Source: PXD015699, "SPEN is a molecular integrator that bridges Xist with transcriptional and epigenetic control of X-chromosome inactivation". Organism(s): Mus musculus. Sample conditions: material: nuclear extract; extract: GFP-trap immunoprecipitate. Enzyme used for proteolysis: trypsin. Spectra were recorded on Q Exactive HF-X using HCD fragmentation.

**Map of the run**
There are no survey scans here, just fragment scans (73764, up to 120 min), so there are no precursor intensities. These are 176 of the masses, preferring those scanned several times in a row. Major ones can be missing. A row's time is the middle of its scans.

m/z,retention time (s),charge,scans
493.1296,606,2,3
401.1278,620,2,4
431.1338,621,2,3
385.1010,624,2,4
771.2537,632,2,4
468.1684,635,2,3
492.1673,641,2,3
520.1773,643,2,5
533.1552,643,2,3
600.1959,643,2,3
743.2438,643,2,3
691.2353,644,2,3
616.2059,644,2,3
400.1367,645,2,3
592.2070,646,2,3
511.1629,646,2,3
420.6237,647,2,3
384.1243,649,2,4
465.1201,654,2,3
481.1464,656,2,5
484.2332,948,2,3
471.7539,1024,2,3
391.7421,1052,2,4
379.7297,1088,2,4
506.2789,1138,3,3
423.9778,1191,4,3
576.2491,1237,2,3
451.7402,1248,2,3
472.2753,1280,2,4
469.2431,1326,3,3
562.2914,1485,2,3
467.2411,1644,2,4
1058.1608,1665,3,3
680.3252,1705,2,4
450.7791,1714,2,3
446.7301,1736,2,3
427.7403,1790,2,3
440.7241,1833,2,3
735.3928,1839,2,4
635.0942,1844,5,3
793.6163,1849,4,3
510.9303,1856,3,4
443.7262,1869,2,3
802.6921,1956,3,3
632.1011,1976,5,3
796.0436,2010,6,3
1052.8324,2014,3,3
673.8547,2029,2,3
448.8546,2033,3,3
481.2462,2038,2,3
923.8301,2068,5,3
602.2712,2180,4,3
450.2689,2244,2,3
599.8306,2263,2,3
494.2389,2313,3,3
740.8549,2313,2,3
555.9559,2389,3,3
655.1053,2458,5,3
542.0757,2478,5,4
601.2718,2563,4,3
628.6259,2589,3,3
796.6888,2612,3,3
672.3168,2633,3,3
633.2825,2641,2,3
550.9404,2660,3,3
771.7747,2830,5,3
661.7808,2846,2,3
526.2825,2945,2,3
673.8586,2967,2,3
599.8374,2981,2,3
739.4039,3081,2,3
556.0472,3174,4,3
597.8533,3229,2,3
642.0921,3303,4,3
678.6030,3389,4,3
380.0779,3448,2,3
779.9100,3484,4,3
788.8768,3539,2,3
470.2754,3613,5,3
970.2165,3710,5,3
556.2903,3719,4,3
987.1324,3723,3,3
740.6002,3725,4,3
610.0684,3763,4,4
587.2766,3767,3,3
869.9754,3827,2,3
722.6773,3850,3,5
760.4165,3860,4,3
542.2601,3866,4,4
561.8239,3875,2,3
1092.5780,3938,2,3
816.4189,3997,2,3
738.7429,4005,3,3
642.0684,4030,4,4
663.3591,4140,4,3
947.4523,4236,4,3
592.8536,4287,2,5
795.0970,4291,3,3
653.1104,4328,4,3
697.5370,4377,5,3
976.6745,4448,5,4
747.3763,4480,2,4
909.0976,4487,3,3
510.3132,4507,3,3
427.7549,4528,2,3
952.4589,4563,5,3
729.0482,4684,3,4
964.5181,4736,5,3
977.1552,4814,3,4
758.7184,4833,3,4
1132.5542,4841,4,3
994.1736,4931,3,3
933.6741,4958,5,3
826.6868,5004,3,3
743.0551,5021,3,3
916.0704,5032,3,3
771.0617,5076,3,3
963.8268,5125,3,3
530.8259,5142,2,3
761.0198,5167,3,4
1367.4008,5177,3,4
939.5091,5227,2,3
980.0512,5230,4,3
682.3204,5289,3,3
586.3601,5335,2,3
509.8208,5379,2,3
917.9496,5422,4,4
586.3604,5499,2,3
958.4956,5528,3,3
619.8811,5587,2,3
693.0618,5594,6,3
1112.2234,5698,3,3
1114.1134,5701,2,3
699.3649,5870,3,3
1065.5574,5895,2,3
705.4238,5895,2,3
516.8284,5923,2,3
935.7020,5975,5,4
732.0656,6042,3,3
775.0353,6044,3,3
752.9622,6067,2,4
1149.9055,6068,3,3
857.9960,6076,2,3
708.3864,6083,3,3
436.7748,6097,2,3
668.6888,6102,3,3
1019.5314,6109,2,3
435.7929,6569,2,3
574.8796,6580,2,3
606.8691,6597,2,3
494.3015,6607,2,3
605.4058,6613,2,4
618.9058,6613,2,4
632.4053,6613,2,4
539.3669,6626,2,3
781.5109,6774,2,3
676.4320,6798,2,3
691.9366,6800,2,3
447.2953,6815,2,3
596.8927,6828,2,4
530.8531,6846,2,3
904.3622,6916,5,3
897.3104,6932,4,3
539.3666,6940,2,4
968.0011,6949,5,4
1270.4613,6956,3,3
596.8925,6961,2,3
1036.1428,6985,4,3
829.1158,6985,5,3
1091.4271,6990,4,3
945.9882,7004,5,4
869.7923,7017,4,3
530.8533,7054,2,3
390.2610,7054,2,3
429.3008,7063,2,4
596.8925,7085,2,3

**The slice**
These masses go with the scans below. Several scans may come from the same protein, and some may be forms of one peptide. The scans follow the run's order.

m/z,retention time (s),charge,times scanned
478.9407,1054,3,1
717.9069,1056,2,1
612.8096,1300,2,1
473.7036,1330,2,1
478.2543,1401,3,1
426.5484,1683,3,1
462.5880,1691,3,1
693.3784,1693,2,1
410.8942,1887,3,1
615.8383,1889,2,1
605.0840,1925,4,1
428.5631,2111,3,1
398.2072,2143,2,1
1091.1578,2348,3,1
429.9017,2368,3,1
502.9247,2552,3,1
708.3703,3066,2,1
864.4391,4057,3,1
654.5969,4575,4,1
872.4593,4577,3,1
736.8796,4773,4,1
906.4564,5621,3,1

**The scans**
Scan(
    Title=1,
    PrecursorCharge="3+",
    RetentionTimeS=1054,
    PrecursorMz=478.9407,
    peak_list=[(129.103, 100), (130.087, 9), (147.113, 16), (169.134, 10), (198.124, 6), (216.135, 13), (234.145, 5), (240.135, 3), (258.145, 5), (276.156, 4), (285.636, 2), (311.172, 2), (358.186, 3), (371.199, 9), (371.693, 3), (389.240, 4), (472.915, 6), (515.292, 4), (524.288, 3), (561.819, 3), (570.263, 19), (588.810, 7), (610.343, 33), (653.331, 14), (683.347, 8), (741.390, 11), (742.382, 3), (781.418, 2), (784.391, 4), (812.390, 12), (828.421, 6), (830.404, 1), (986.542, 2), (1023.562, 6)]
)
Interpretation: SKPVNKDRYISK, near certain, 99%
Annotation: y1 = 147.113; y2 = 234.145; y6 = 781.418; y8 = 1023.562; y9²⁺ = 561.819; y10²⁺ = 610.343; b2 = 216.135; y1-H2O = 129.103; y1-NH3 = 130.087; b2-H2O = 198.124; PVN internal = 311.172
Further peaks fit a co-eluting peptide: RSNPDLEK (2+), giving y2 = 276.156; b3 = 358.186; y3 = 389.240; b5 = 570.263; b6 = 683.347; b7 = 812.390

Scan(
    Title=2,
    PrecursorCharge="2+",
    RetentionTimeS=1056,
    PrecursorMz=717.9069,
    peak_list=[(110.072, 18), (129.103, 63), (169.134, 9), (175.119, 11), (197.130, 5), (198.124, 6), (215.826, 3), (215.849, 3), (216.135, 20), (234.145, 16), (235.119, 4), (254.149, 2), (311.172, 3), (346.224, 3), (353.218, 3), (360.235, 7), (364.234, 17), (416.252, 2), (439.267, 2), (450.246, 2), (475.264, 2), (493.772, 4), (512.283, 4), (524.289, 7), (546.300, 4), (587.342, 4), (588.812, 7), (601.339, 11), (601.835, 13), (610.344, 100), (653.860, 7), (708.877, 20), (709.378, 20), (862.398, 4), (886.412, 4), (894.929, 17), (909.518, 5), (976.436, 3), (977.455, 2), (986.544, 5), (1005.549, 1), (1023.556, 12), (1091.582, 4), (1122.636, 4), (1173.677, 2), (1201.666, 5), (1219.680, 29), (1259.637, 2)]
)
Same neutral mass as scan 1, in a different charge state and at about the same time. Recurring here: scan 1's b2, y2, y8 and y10²⁺.
Interpretation: SKPVNKDRYISK, very likely, 90%
Annotation: y2 = 234.145; y7 = 909.518; y8 = 1023.556; y8²⁺ = 512.283; y9 = 1122.636; y10 = 1219.680; y10²⁺ = 610.344; b2 = 216.135; b10 = 1201.666; b10²⁺ = 601.339; y1-H2O = 129.103; y8-H2O = 1005.549; y10-NH3²⁺ = 601.835; b2-H2O = 198.124; a10 = 1173.677; PV-CO internal = 169.134; PV internal = 197.130; PVN internal = 311.172; KPVN internal = 439.267

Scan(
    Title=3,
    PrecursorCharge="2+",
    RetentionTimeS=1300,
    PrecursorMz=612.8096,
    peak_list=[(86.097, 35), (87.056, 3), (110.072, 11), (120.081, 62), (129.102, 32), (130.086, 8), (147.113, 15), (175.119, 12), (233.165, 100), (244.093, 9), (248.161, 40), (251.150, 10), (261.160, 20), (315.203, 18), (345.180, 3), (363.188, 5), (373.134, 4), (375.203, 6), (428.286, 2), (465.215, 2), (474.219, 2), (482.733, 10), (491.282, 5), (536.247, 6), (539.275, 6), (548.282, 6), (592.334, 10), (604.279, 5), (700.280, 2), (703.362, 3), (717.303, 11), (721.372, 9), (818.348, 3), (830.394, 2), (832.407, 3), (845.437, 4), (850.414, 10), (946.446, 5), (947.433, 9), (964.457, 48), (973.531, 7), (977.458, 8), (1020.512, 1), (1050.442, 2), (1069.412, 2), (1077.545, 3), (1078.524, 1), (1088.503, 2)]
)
Interpretation: FINEETKDTK, near certain, 99%
Annotation: y1 = 147.113; y2 = 248.161; y3 = 363.188; y4 = 491.282; y5 = 592.334; y6 = 721.372; y7 = 850.414; y8 = 964.457; y8²⁺ = 482.733; y9 = 1077.545; y9²⁺ = 539.275; b2 = 261.160; b3 = 375.203; b8 = 977.458; y1-H2O = 129.102; y1-NH3 = 130.086; y3-H2O = 345.180; y6-H2O = 703.362; y7-H2O = 832.407; y8-H2O = 946.446; y8-NH3 = 947.433; y8-NH3²⁺ = 474.219; b6-NH3 = 717.303; a2 = 233.165; NE internal = 244.093; NEE internal = 373.134; immonium L/I = 86.097; immonium N = 87.056; immonium F = 120.081

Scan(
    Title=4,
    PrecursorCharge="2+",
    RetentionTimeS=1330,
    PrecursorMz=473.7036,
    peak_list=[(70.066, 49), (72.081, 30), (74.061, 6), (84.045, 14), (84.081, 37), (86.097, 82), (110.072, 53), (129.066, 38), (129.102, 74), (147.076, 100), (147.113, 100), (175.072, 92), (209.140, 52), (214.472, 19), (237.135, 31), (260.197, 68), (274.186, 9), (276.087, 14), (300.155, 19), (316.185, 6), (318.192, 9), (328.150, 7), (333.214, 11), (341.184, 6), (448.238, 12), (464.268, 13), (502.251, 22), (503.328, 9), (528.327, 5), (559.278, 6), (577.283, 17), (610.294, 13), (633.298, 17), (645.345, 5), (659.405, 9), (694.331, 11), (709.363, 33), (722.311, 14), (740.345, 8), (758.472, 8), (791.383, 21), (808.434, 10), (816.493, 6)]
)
Interpretation: unidentified

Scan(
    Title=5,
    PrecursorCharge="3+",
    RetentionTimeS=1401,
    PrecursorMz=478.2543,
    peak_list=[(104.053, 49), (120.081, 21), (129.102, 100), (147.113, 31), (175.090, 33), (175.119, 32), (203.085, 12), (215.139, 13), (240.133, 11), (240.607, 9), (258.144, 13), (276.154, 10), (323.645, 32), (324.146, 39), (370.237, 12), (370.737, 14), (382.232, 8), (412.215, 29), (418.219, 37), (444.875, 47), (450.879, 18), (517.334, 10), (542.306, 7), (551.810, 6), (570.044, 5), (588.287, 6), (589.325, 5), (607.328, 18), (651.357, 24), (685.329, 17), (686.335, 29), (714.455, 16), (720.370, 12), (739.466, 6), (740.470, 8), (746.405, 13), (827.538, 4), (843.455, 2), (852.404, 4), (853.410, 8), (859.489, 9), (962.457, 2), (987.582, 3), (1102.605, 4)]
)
Interpretation: MAQDKINDIKEK, near certain, 99%
Annotation: y1 = 147.113; y2 = 276.154; y4 = 517.334; y6 = 746.405; y7 = 859.489; y8 = 987.582; y9 = 1102.605; y9²⁺ = 551.810; y11²⁺ = 651.357; b2 = 203.085; y1-H2O = 129.102; y2-H2O = 258.144; y10-NH3²⁺ = 607.328; a2 = 175.090; immonium M = 104.053

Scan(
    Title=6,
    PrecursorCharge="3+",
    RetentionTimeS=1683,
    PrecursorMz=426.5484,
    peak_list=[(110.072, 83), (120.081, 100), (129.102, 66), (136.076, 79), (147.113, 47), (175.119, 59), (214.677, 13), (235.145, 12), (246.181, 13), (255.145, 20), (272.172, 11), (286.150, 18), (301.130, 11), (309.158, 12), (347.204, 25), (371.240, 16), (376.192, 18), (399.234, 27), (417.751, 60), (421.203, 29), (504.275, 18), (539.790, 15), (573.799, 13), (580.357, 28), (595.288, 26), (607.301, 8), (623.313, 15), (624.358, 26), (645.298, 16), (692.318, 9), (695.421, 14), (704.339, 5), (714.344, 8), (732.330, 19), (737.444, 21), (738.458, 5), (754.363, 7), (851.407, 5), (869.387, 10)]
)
Interpretation: MDRELSHYVK, near certain, 99%
Annotation: y1 = 147.113; y2 = 246.181; y9²⁺ = 573.799; b5 = 645.298; b6 = 732.330; b7 = 869.387; y1-H2O = 129.102; a6 = 704.339; REL internal = 399.234; immonium H = 110.072; immonium Y = 136.076

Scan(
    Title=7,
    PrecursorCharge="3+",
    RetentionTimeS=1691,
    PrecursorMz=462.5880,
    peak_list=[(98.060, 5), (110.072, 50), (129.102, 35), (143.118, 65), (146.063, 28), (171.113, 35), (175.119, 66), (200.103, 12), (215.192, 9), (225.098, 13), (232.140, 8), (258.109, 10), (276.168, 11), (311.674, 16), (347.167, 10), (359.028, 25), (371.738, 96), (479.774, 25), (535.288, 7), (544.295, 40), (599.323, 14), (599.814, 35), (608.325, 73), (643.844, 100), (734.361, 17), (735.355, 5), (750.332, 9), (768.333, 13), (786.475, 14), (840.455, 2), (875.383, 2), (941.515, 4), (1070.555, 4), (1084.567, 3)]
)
Interpretation: VAQETDVRAQIR, near certain, 99%
Annotation: y1 = 175.119; y6²⁺ = 371.738; y8²⁺ = 479.774; y9²⁺ = 544.295; y10²⁺ = 608.325; y11²⁺ = 643.844; b2 = 171.113; y8-NH3 = 941.515; y9-NH3 = 1070.555; y9-H2O²⁺ = 535.288; y10-H2O²⁺ = 599.323; y10-NH3²⁺ = 599.814; a2 = 143.118; AQ internal = 200.103; QE internal = 258.109

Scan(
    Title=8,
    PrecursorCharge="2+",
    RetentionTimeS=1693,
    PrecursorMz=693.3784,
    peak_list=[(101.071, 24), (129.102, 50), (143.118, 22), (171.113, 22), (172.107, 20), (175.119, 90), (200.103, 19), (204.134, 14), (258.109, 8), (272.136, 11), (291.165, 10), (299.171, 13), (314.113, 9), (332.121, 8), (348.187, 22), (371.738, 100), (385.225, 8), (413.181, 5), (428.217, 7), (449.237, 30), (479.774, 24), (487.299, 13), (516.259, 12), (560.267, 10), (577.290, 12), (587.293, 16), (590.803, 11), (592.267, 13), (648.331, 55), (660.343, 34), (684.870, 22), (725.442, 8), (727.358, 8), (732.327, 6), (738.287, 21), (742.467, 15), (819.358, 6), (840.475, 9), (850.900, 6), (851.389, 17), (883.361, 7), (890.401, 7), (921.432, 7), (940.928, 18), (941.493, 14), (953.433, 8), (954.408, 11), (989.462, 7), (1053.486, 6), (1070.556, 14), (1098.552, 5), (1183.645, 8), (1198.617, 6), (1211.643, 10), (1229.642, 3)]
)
Same neutral mass as scan 7, at another charge and at about the same time. Shared peaks include that scan's b2, y1, y6²⁺ and y8²⁺.
Interpretation: VAQETDVRAQIR, near certain, 99%
Annotation: y1 = 175.119; y4 = 487.299; y6 = 742.467; y6²⁺ = 371.738; y8²⁺ = 479.774; b2 = 171.113; b3 = 299.171; b4 = 428.217; b10 = 1098.552; b11 = 1211.643; y6-NH3 = 725.442; y7-NH3 = 840.475; y9-NH3 = 1070.556; y10-NH3 = 1198.617; a2 = 143.118; a11 = 1183.645; parent-NH3²⁺ = 684.870; AQ-CO internal = 172.107; AQ internal = 200.103; QE internal = 258.109; immonium Q = 101.071

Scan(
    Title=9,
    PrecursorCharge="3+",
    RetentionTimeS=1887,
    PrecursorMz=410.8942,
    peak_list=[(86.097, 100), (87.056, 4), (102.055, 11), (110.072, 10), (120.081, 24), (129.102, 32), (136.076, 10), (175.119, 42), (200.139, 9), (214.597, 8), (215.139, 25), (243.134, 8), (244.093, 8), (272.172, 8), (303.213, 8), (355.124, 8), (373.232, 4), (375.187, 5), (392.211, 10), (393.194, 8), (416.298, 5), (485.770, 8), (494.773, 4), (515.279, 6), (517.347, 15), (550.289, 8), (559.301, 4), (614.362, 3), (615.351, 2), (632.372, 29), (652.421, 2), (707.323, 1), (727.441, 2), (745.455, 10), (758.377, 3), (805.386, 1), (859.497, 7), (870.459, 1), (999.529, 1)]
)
Interpretation: LEENIDTIKR, near certain, 99%
Annotation: y1 = 175.119; y2 = 303.213; y3 = 416.298; y4 = 517.347; y5 = 632.372; y6 = 745.455; y6²⁺ = 373.232; y7 = 859.497; y8²⁺ = 494.773; y9²⁺ = 559.301; b2 = 243.134; y3-NH3²⁺ = 200.139; y5-H2O = 614.362; y5-NH3 = 615.351; y6-H2O = 727.441; y8-H2O²⁺ = 485.770; y9-H2O²⁺ = 550.289; a2 = 215.139; EN internal = 244.093; immonium L/I = 86.097; immonium N = 87.056; immonium E = 102.055

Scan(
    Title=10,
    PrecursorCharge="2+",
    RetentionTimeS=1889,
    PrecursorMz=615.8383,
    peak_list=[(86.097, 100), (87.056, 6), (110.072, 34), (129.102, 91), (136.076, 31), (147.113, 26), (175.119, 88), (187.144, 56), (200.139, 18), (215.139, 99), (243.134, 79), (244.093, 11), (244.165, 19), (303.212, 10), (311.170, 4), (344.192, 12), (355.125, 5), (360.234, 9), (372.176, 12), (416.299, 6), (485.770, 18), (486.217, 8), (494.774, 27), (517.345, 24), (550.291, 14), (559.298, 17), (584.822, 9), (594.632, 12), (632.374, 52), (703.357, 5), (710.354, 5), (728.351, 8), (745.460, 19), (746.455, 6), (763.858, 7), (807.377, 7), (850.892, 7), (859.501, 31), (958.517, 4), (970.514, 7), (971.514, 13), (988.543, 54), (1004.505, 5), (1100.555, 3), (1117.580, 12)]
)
Same neutral mass as scan 9, at another charge and at about the same time. Shared peaks include that scan's y2, y3, y4, y5, y6, y7, y8²⁺ and y9²⁺.
Interpretation: LEENIDTIKR, near certain, 99%
Annotation: y1 = 175.119; y2 = 303.212; y3 = 416.299; y4 = 517.345; y5 = 632.374; y6 = 745.460; y7 = 859.501; y8 = 988.543; y8²⁺ = 494.774; y9 = 1117.580; y9²⁺ = 559.298; b2 = 243.134; b3 = 372.176; b4 = 486.217; y8-NH3 = 971.514; y8-H2O²⁺ = 485.770; y9-NH3 = 1100.555; y9-H2O²⁺ = 550.291; a2 = 215.139; EN internal = 244.093; immonium L/I = 86.097; immonium N = 87.056

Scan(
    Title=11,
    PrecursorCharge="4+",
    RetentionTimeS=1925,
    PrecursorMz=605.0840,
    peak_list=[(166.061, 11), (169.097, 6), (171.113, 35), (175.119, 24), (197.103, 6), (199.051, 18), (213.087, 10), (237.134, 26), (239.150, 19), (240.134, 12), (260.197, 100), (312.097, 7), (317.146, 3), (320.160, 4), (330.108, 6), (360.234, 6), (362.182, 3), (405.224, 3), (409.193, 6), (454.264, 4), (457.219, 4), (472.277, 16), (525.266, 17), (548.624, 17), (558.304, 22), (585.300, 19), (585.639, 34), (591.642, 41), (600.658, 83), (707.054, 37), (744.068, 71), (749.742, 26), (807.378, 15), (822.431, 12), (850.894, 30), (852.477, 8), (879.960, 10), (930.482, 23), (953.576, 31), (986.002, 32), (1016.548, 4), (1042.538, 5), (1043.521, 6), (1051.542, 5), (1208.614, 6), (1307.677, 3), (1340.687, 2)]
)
Interpretation: AVQSTINHVKEERPEKVPDLK, very likely, 90%
Annotation: y2 = 260.197; y4 = 472.277; y14²⁺ = 852.477; y18³⁺ = 707.054; y19³⁺ = 749.742; b2 = 171.113; y4-H2O = 454.264; QST internal = 317.146

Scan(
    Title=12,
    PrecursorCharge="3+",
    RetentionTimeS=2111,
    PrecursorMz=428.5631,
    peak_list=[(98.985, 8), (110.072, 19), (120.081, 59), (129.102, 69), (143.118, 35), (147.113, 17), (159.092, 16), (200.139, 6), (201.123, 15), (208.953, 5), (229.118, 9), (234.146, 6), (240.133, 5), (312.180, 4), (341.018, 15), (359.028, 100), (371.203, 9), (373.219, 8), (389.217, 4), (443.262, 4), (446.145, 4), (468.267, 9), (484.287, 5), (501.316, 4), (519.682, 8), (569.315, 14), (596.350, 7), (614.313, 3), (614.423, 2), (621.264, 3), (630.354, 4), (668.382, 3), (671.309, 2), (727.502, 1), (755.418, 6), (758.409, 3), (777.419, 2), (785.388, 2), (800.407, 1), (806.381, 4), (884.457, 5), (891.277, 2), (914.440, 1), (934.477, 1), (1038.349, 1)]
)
Interpretation: KQLEDWLHSK, near certain, 99%
Annotation: y1 = 147.113; y2 = 234.146; y3 = 371.203; y4 = 484.287; y6 = 785.388; y7 = 914.440; b5 = 614.313; b6 = 800.407; y1-H2O = 129.102; b2-NH3 = 240.133; b2-H2O²⁺ = 120.081; immonium H = 110.072; immonium W = 159.092

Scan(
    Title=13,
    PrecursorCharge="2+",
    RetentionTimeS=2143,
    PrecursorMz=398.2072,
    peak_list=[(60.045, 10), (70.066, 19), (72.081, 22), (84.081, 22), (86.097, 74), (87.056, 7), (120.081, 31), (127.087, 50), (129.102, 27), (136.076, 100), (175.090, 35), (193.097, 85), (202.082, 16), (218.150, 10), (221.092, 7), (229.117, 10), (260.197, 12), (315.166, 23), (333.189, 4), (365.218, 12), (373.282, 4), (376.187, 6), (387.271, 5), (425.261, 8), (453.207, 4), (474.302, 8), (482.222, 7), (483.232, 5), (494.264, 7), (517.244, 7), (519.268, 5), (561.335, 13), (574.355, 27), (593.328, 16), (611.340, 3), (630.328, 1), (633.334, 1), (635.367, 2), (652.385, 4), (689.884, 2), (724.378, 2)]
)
Interpretation: AMVEFAK, near certain, 99%
Annotation: y2 = 218.150; y3 = 365.218; y4 = 494.264; y5 = 593.328; y6 = 724.378; y1-H2O = 129.102; a2 = 175.090; immonium V = 72.081; immonium K-NH3 = 84.081; immonium F = 120.081

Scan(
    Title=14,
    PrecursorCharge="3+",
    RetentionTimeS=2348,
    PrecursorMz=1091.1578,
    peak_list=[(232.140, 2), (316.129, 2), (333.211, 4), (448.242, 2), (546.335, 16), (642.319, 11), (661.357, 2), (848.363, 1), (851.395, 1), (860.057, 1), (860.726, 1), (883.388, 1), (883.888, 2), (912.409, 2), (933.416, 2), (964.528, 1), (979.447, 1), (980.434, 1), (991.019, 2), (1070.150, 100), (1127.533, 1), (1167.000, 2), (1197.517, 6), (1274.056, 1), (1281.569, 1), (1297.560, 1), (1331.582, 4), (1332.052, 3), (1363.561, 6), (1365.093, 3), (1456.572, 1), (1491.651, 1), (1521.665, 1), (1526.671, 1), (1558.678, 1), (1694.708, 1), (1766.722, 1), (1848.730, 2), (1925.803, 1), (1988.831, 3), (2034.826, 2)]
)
Interpretation: unidentified

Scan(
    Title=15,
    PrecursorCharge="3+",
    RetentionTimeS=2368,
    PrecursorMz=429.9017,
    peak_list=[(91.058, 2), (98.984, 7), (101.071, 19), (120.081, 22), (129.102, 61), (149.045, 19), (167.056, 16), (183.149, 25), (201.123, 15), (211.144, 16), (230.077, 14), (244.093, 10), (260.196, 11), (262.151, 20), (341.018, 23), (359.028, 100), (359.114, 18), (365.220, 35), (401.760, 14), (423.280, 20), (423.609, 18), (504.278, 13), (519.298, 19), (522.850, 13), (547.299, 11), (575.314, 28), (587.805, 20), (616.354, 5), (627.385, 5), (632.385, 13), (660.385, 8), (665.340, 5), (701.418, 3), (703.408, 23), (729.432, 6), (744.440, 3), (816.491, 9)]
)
Interpretation: LDNEIKALESR, near certain, 99%
Annotation: y2 = 262.151; y4 = 504.278; y5 = 575.314; y6 = 703.408; y7 = 816.491; y10²⁺ = 587.805; a2 = 201.123

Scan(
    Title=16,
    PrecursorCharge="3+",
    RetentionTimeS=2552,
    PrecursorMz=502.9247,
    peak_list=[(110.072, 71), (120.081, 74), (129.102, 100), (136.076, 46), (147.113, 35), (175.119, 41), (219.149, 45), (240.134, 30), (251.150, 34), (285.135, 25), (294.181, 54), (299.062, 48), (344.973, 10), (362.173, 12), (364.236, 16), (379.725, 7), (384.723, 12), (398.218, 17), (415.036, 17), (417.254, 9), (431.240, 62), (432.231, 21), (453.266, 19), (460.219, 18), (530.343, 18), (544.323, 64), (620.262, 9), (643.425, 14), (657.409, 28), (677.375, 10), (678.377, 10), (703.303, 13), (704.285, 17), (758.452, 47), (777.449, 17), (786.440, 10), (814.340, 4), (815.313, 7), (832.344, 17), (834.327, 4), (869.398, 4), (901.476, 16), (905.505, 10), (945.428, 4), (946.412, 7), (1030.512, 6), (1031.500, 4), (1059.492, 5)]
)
Interpretation: QKGYEDEILHFK, near certain, 99%
Annotation: y1 = 147.113; y2 = 294.181; y3 = 431.240; y4 = 544.323; y5 = 657.409; y7 = 901.476; y8 = 1030.512; y1-H2O = 129.102; y6-H2O²⁺ = 384.723; b2-NH3 = 240.134; b2-H2O²⁺ = 120.081; b4-NH3 = 460.219; b6-H2O = 703.303; b6-NH3 = 704.285; b7-H2O = 832.344; b8-H2O = 945.428; b8-NH3 = 946.412; b9-NH3 = 1059.492; LH internal = 251.150; HF internal = 285.135; ILH internal = 364.236; LHF internal = 398.218; immonium H = 110.072; immonium Y = 136.076

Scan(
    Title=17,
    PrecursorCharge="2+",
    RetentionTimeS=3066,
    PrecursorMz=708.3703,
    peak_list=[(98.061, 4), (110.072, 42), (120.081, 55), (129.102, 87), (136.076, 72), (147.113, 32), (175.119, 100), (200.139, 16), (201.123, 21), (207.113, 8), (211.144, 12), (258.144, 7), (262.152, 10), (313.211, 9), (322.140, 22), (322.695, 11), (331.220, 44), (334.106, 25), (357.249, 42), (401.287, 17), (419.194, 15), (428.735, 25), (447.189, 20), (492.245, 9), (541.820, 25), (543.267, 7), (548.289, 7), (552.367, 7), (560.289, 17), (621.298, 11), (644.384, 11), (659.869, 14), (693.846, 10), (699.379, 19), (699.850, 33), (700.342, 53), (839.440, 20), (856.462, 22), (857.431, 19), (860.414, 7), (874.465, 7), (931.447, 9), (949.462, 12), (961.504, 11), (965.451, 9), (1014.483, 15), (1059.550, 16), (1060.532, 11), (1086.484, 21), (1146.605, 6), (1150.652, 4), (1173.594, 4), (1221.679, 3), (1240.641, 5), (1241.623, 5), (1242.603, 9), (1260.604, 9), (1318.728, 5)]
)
Interpretation: MSDLIPDEALRR, near certain, 99%
Annotation: y1 = 175.119; y2 = 331.220; y5 = 644.384; y7 = 856.462; y7²⁺ = 428.735; y9²⁺ = 541.820; b3 = 334.106; b4 = 447.189; b11 = 1241.623; y2-H2O = 313.211; y7-NH3 = 839.440; a4 = 419.194; parent-NH3²⁺ = 699.850

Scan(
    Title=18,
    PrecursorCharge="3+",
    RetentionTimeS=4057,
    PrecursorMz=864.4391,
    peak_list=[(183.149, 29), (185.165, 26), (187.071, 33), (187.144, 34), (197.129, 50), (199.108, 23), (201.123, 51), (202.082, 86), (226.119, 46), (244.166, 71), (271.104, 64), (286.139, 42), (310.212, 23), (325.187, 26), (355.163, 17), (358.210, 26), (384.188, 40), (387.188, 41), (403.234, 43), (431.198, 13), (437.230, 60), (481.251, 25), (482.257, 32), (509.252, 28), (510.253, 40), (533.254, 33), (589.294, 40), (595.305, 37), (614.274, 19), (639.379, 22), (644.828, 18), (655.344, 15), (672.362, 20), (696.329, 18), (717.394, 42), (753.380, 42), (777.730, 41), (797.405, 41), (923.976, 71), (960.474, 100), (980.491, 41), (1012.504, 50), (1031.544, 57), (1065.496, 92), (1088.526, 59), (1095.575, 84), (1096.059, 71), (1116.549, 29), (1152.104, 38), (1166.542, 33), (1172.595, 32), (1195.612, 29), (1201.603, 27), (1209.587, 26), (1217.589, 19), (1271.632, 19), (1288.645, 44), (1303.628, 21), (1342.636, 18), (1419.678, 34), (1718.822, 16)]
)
Interpretation: NSSIETLKAEVMSLQNEKADLDR, near certain, 99%
Annotation: y3 = 403.234; y5 = 589.294; y6 = 717.394; y8 = 960.474; y9 = 1088.526; y10 = 1201.603; y11 = 1288.645; y11²⁺ = 644.828; y12 = 1419.678; y15 = 1718.822; y16²⁺ = 923.976; y19²⁺ = 1095.575; y20²⁺ = 1152.104; y21²⁺ = 1195.612; b2 = 202.082; b8²⁺ = 437.230; b11 = 1172.595; y11-NH3 = 1271.632; b3-H2O = 271.104; b4-H2O = 384.188; b6-H2O = 614.274; AD internal = 187.071; SI internal = 201.123; AEVM internal = 431.198

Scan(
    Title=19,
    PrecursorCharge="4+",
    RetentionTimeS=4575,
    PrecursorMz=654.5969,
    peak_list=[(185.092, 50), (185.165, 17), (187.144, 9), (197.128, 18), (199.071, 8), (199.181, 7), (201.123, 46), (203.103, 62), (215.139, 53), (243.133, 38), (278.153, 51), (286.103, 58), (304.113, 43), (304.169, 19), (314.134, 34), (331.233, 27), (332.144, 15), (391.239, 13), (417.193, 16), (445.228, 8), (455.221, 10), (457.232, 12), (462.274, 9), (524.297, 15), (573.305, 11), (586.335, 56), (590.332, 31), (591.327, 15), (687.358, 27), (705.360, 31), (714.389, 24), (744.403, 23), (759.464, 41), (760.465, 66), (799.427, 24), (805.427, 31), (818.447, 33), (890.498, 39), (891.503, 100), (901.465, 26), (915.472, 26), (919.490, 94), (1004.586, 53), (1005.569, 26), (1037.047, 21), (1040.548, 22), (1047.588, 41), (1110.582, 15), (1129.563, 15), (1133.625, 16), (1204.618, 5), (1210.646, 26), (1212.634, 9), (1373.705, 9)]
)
Interpretation: TTELVNKDLDIYYKTLDQAIMK, near certain, 99%
Annotation: y2 = 278.153; y3 = 391.239; y4 = 462.274; y5 = 590.332; y6 = 705.360; y7 = 818.447; y8 = 919.490; y9 = 1047.588; y9²⁺ = 524.297; y10 = 1210.646; y11 = 1373.705; y11²⁺ = 687.358; y15²⁺ = 915.472; b2 = 203.103; b3 = 332.144; b4 = 445.228; b8 = 901.465; b10 = 1129.563; y5-NH3 = 573.305; y19-H2O²⁺ = 1133.625; b2-H2O = 185.092; b3-H2O = 314.134; TL-CO internal = 187.144; TL-H2O internal = 197.128; TL internal = 215.139; EL internal = 243.133; DLDI internal = 457.232
Further peaks fit a co-eluting peptide: SSELMSDLIALK (2+), giving b3 = 304.113; y3 = 331.233; y7 = 759.464; y8 = 890.498

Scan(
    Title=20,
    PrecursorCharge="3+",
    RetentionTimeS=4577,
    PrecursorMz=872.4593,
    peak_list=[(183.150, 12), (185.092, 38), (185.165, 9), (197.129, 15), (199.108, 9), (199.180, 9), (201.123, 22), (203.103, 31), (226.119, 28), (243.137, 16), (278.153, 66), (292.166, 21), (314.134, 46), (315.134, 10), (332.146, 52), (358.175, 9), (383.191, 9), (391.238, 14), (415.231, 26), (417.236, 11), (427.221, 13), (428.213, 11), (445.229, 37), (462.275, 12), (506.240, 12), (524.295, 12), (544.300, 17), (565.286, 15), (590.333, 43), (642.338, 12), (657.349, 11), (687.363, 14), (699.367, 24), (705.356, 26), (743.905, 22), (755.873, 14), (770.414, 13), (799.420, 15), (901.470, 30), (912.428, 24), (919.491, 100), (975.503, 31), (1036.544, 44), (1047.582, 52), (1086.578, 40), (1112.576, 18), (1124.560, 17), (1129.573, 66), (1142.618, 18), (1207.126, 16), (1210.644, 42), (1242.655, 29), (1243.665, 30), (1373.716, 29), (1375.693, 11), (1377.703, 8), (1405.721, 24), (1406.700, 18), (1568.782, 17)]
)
The same neutral mass as scan 19, at another charge and at about the same time. The peaks in common include scan 19's y5, y6, y8, y9, y9²⁺, y10, y11 and y11²⁺.
Interpretation: TTELVNKDLDIYYKTLDQAIMK, near certain, 99%
Annotation: y2 = 278.153; y3 = 391.238; y4 = 462.275; y5 = 590.333; y6 = 705.356; y8 = 919.491; y9 = 1047.582; y9²⁺ = 524.295; y10 = 1210.644; y11 = 1373.716; y11²⁺ = 687.363; y12²⁺ = 743.905; y17²⁺ = 1036.544; y19²⁺ = 1142.618; y20²⁺ = 1207.126; b2 = 203.103; b3 = 332.146; b4 = 445.229; b5 = 544.300; b8 = 901.470; b10 = 1129.573; b10²⁺ = 565.286; b11 = 1242.655; b12 = 1405.721; b13 = 1568.782; b2-H2O = 185.092; b3-H2O = 314.134; b4-H2O = 427.221; a4 = 417.236; YK internal = 292.166; NKD internal = 358.175; LDQA internal = 428.213; b11 M+1 = 1243.665

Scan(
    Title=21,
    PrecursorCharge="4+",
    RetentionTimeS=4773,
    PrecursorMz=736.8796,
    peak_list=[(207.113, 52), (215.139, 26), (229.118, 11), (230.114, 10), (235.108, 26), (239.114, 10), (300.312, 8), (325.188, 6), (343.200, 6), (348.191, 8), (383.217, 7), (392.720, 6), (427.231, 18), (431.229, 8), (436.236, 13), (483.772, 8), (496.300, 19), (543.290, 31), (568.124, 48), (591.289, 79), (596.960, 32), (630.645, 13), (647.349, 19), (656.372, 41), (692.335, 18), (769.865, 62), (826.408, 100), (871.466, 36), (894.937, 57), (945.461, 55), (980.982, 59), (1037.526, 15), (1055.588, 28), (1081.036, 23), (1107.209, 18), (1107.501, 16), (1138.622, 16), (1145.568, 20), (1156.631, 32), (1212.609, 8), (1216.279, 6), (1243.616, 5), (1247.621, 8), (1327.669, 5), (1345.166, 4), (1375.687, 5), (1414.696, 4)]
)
Interpretation: ARDSLIQSLATHLELDGFERGPFSER, very likely, 90%
Annotation: y6 = 692.335; y10²⁺ = 591.289; y13²⁺ = 769.865; y14²⁺ = 826.408; y15²⁺ = 894.937; y15³⁺ = 596.960; y16²⁺ = 945.461; y16³⁺ = 630.645; y17²⁺ = 980.982; y18²⁺ = 1037.526; y19²⁺ = 1081.036; b5 = 543.290; b6 = 656.372; b7²⁺ = 392.720; b8 = 871.466; b8²⁺ = 436.236; b10 = 1055.588; b11 = 1156.631; b12²⁺ = 647.349; b8-H2O²⁺ = 427.231; b9-H2O²⁺ = 483.772; b11-H2O = 1138.622; FS-CO internal = 207.113; LD internal = 229.118; FS internal = 235.108; TH internal = 239.114

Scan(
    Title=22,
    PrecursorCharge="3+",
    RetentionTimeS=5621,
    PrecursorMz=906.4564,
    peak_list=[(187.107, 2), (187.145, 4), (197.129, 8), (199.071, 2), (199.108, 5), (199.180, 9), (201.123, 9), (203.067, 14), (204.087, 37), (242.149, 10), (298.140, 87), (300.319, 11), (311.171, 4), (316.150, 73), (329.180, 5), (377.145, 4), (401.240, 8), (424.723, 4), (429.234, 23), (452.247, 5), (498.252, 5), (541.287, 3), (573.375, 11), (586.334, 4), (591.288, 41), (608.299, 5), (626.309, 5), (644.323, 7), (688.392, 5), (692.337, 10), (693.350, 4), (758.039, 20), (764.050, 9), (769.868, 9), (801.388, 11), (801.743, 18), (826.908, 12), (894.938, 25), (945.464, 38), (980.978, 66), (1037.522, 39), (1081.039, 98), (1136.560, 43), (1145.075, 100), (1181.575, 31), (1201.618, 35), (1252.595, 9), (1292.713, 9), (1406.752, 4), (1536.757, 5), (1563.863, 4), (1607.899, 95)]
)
Against scan 21, the neutral mass is about 227.14 Da lighter. Recurring here: scan 21's y6, y10²⁺, y13²⁺, y15²⁺, y16²⁺, y17²⁺, y18²⁺ and y19²⁺. Moved by the same mass: scan 21's b5 to 316.150 (b3 here), b6 to 429.234 (b4 here), b8 to 644.323 (b6 here).
Interpretation: DSLIQSLATHLELDGFERGPFSER, near certain, 99%
Annotation: y6 = 692.337; y7²⁺ = 424.723; y10 = 1181.575; y10²⁺ = 591.288; y13²⁺ = 769.868; y15²⁺ = 894.938; y16²⁺ = 945.464; y17²⁺ = 980.978; y18²⁺ = 1037.522; y19²⁺ = 1081.039; y20²⁺ = 1145.075; y21²⁺ = 1201.618; b2 = 203.067; b3 = 316.150; b4 = 429.234; b6 = 644.323; y20-NH3²⁺ = 1136.560; b3-H2O = 298.140; b6-H2O = 626.309; a4 = 401.240; SL internal = 201.123; IQ internal = 242.149; IQS-H2O internal = 311.171; IQS internal = 329.180

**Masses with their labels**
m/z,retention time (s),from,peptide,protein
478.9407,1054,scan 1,SKPVNKDRYISK,Snrpd2
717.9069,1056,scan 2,SKPVNKDRYISK,Snrpd2
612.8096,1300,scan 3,FINEETKDTK,Ska1
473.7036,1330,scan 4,unknown,-
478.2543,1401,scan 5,MAQDKINDIKEK,Rad50
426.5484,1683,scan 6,MDRELSHYVK,Nsmce2
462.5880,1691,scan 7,VAQETDVRAQIR,Rad50
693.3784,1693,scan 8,VAQETDVRAQIR,Rad50
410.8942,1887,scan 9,LEENIDTIKR,Rad50
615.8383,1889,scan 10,LEENIDTIKR,Rad50
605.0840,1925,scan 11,AVQSTINHVKEERPEKVPDLK,Nsmce2
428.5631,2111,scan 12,KQLEDWLHSK,Rad50
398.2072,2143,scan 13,AMVEFAK,Nsmce2
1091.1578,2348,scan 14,unknown,-
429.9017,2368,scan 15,LDNEIKALESR,Rad50
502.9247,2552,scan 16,QKGYEDEILHFK,Rad50
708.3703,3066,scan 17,MSDLIPDEALRR,Nsmce2
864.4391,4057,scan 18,NSSIETLKAEVMSLQNEKADLDR,Rad50
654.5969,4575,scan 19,TTELVNKDLDIYYKTLDQAIMK,Rad50
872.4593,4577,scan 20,TTELVNKDLDIYYKTLDQAIMK,Rad50
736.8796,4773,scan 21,ARDSLIQSLATHLELDGFERGPFSER,Rad50
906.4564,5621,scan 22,DSLIQSLATHLELDGFERGPFSER,Rad50

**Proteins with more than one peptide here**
- Scans 5, 7, 8, 9, 10, 12, 15, 16, 18, 19, 20, 21 and 22: 10 peptides of DNA repair protein RAD50 (Rad50, P70388). These scans cover residues 72-83, 268-278, 366-391, 494-516, 574-583, 939-950, 1060-1069, 1078-1089 and 1113-1134 of its 1312 residues.
- Scans 6, 11, 13 and 17: 4 peptides of E3 SUMO-protein ligase NSE2 (Nsmce2, Q91VT1). These scans cover residues 64-101 and 222-233 of its 247 residues.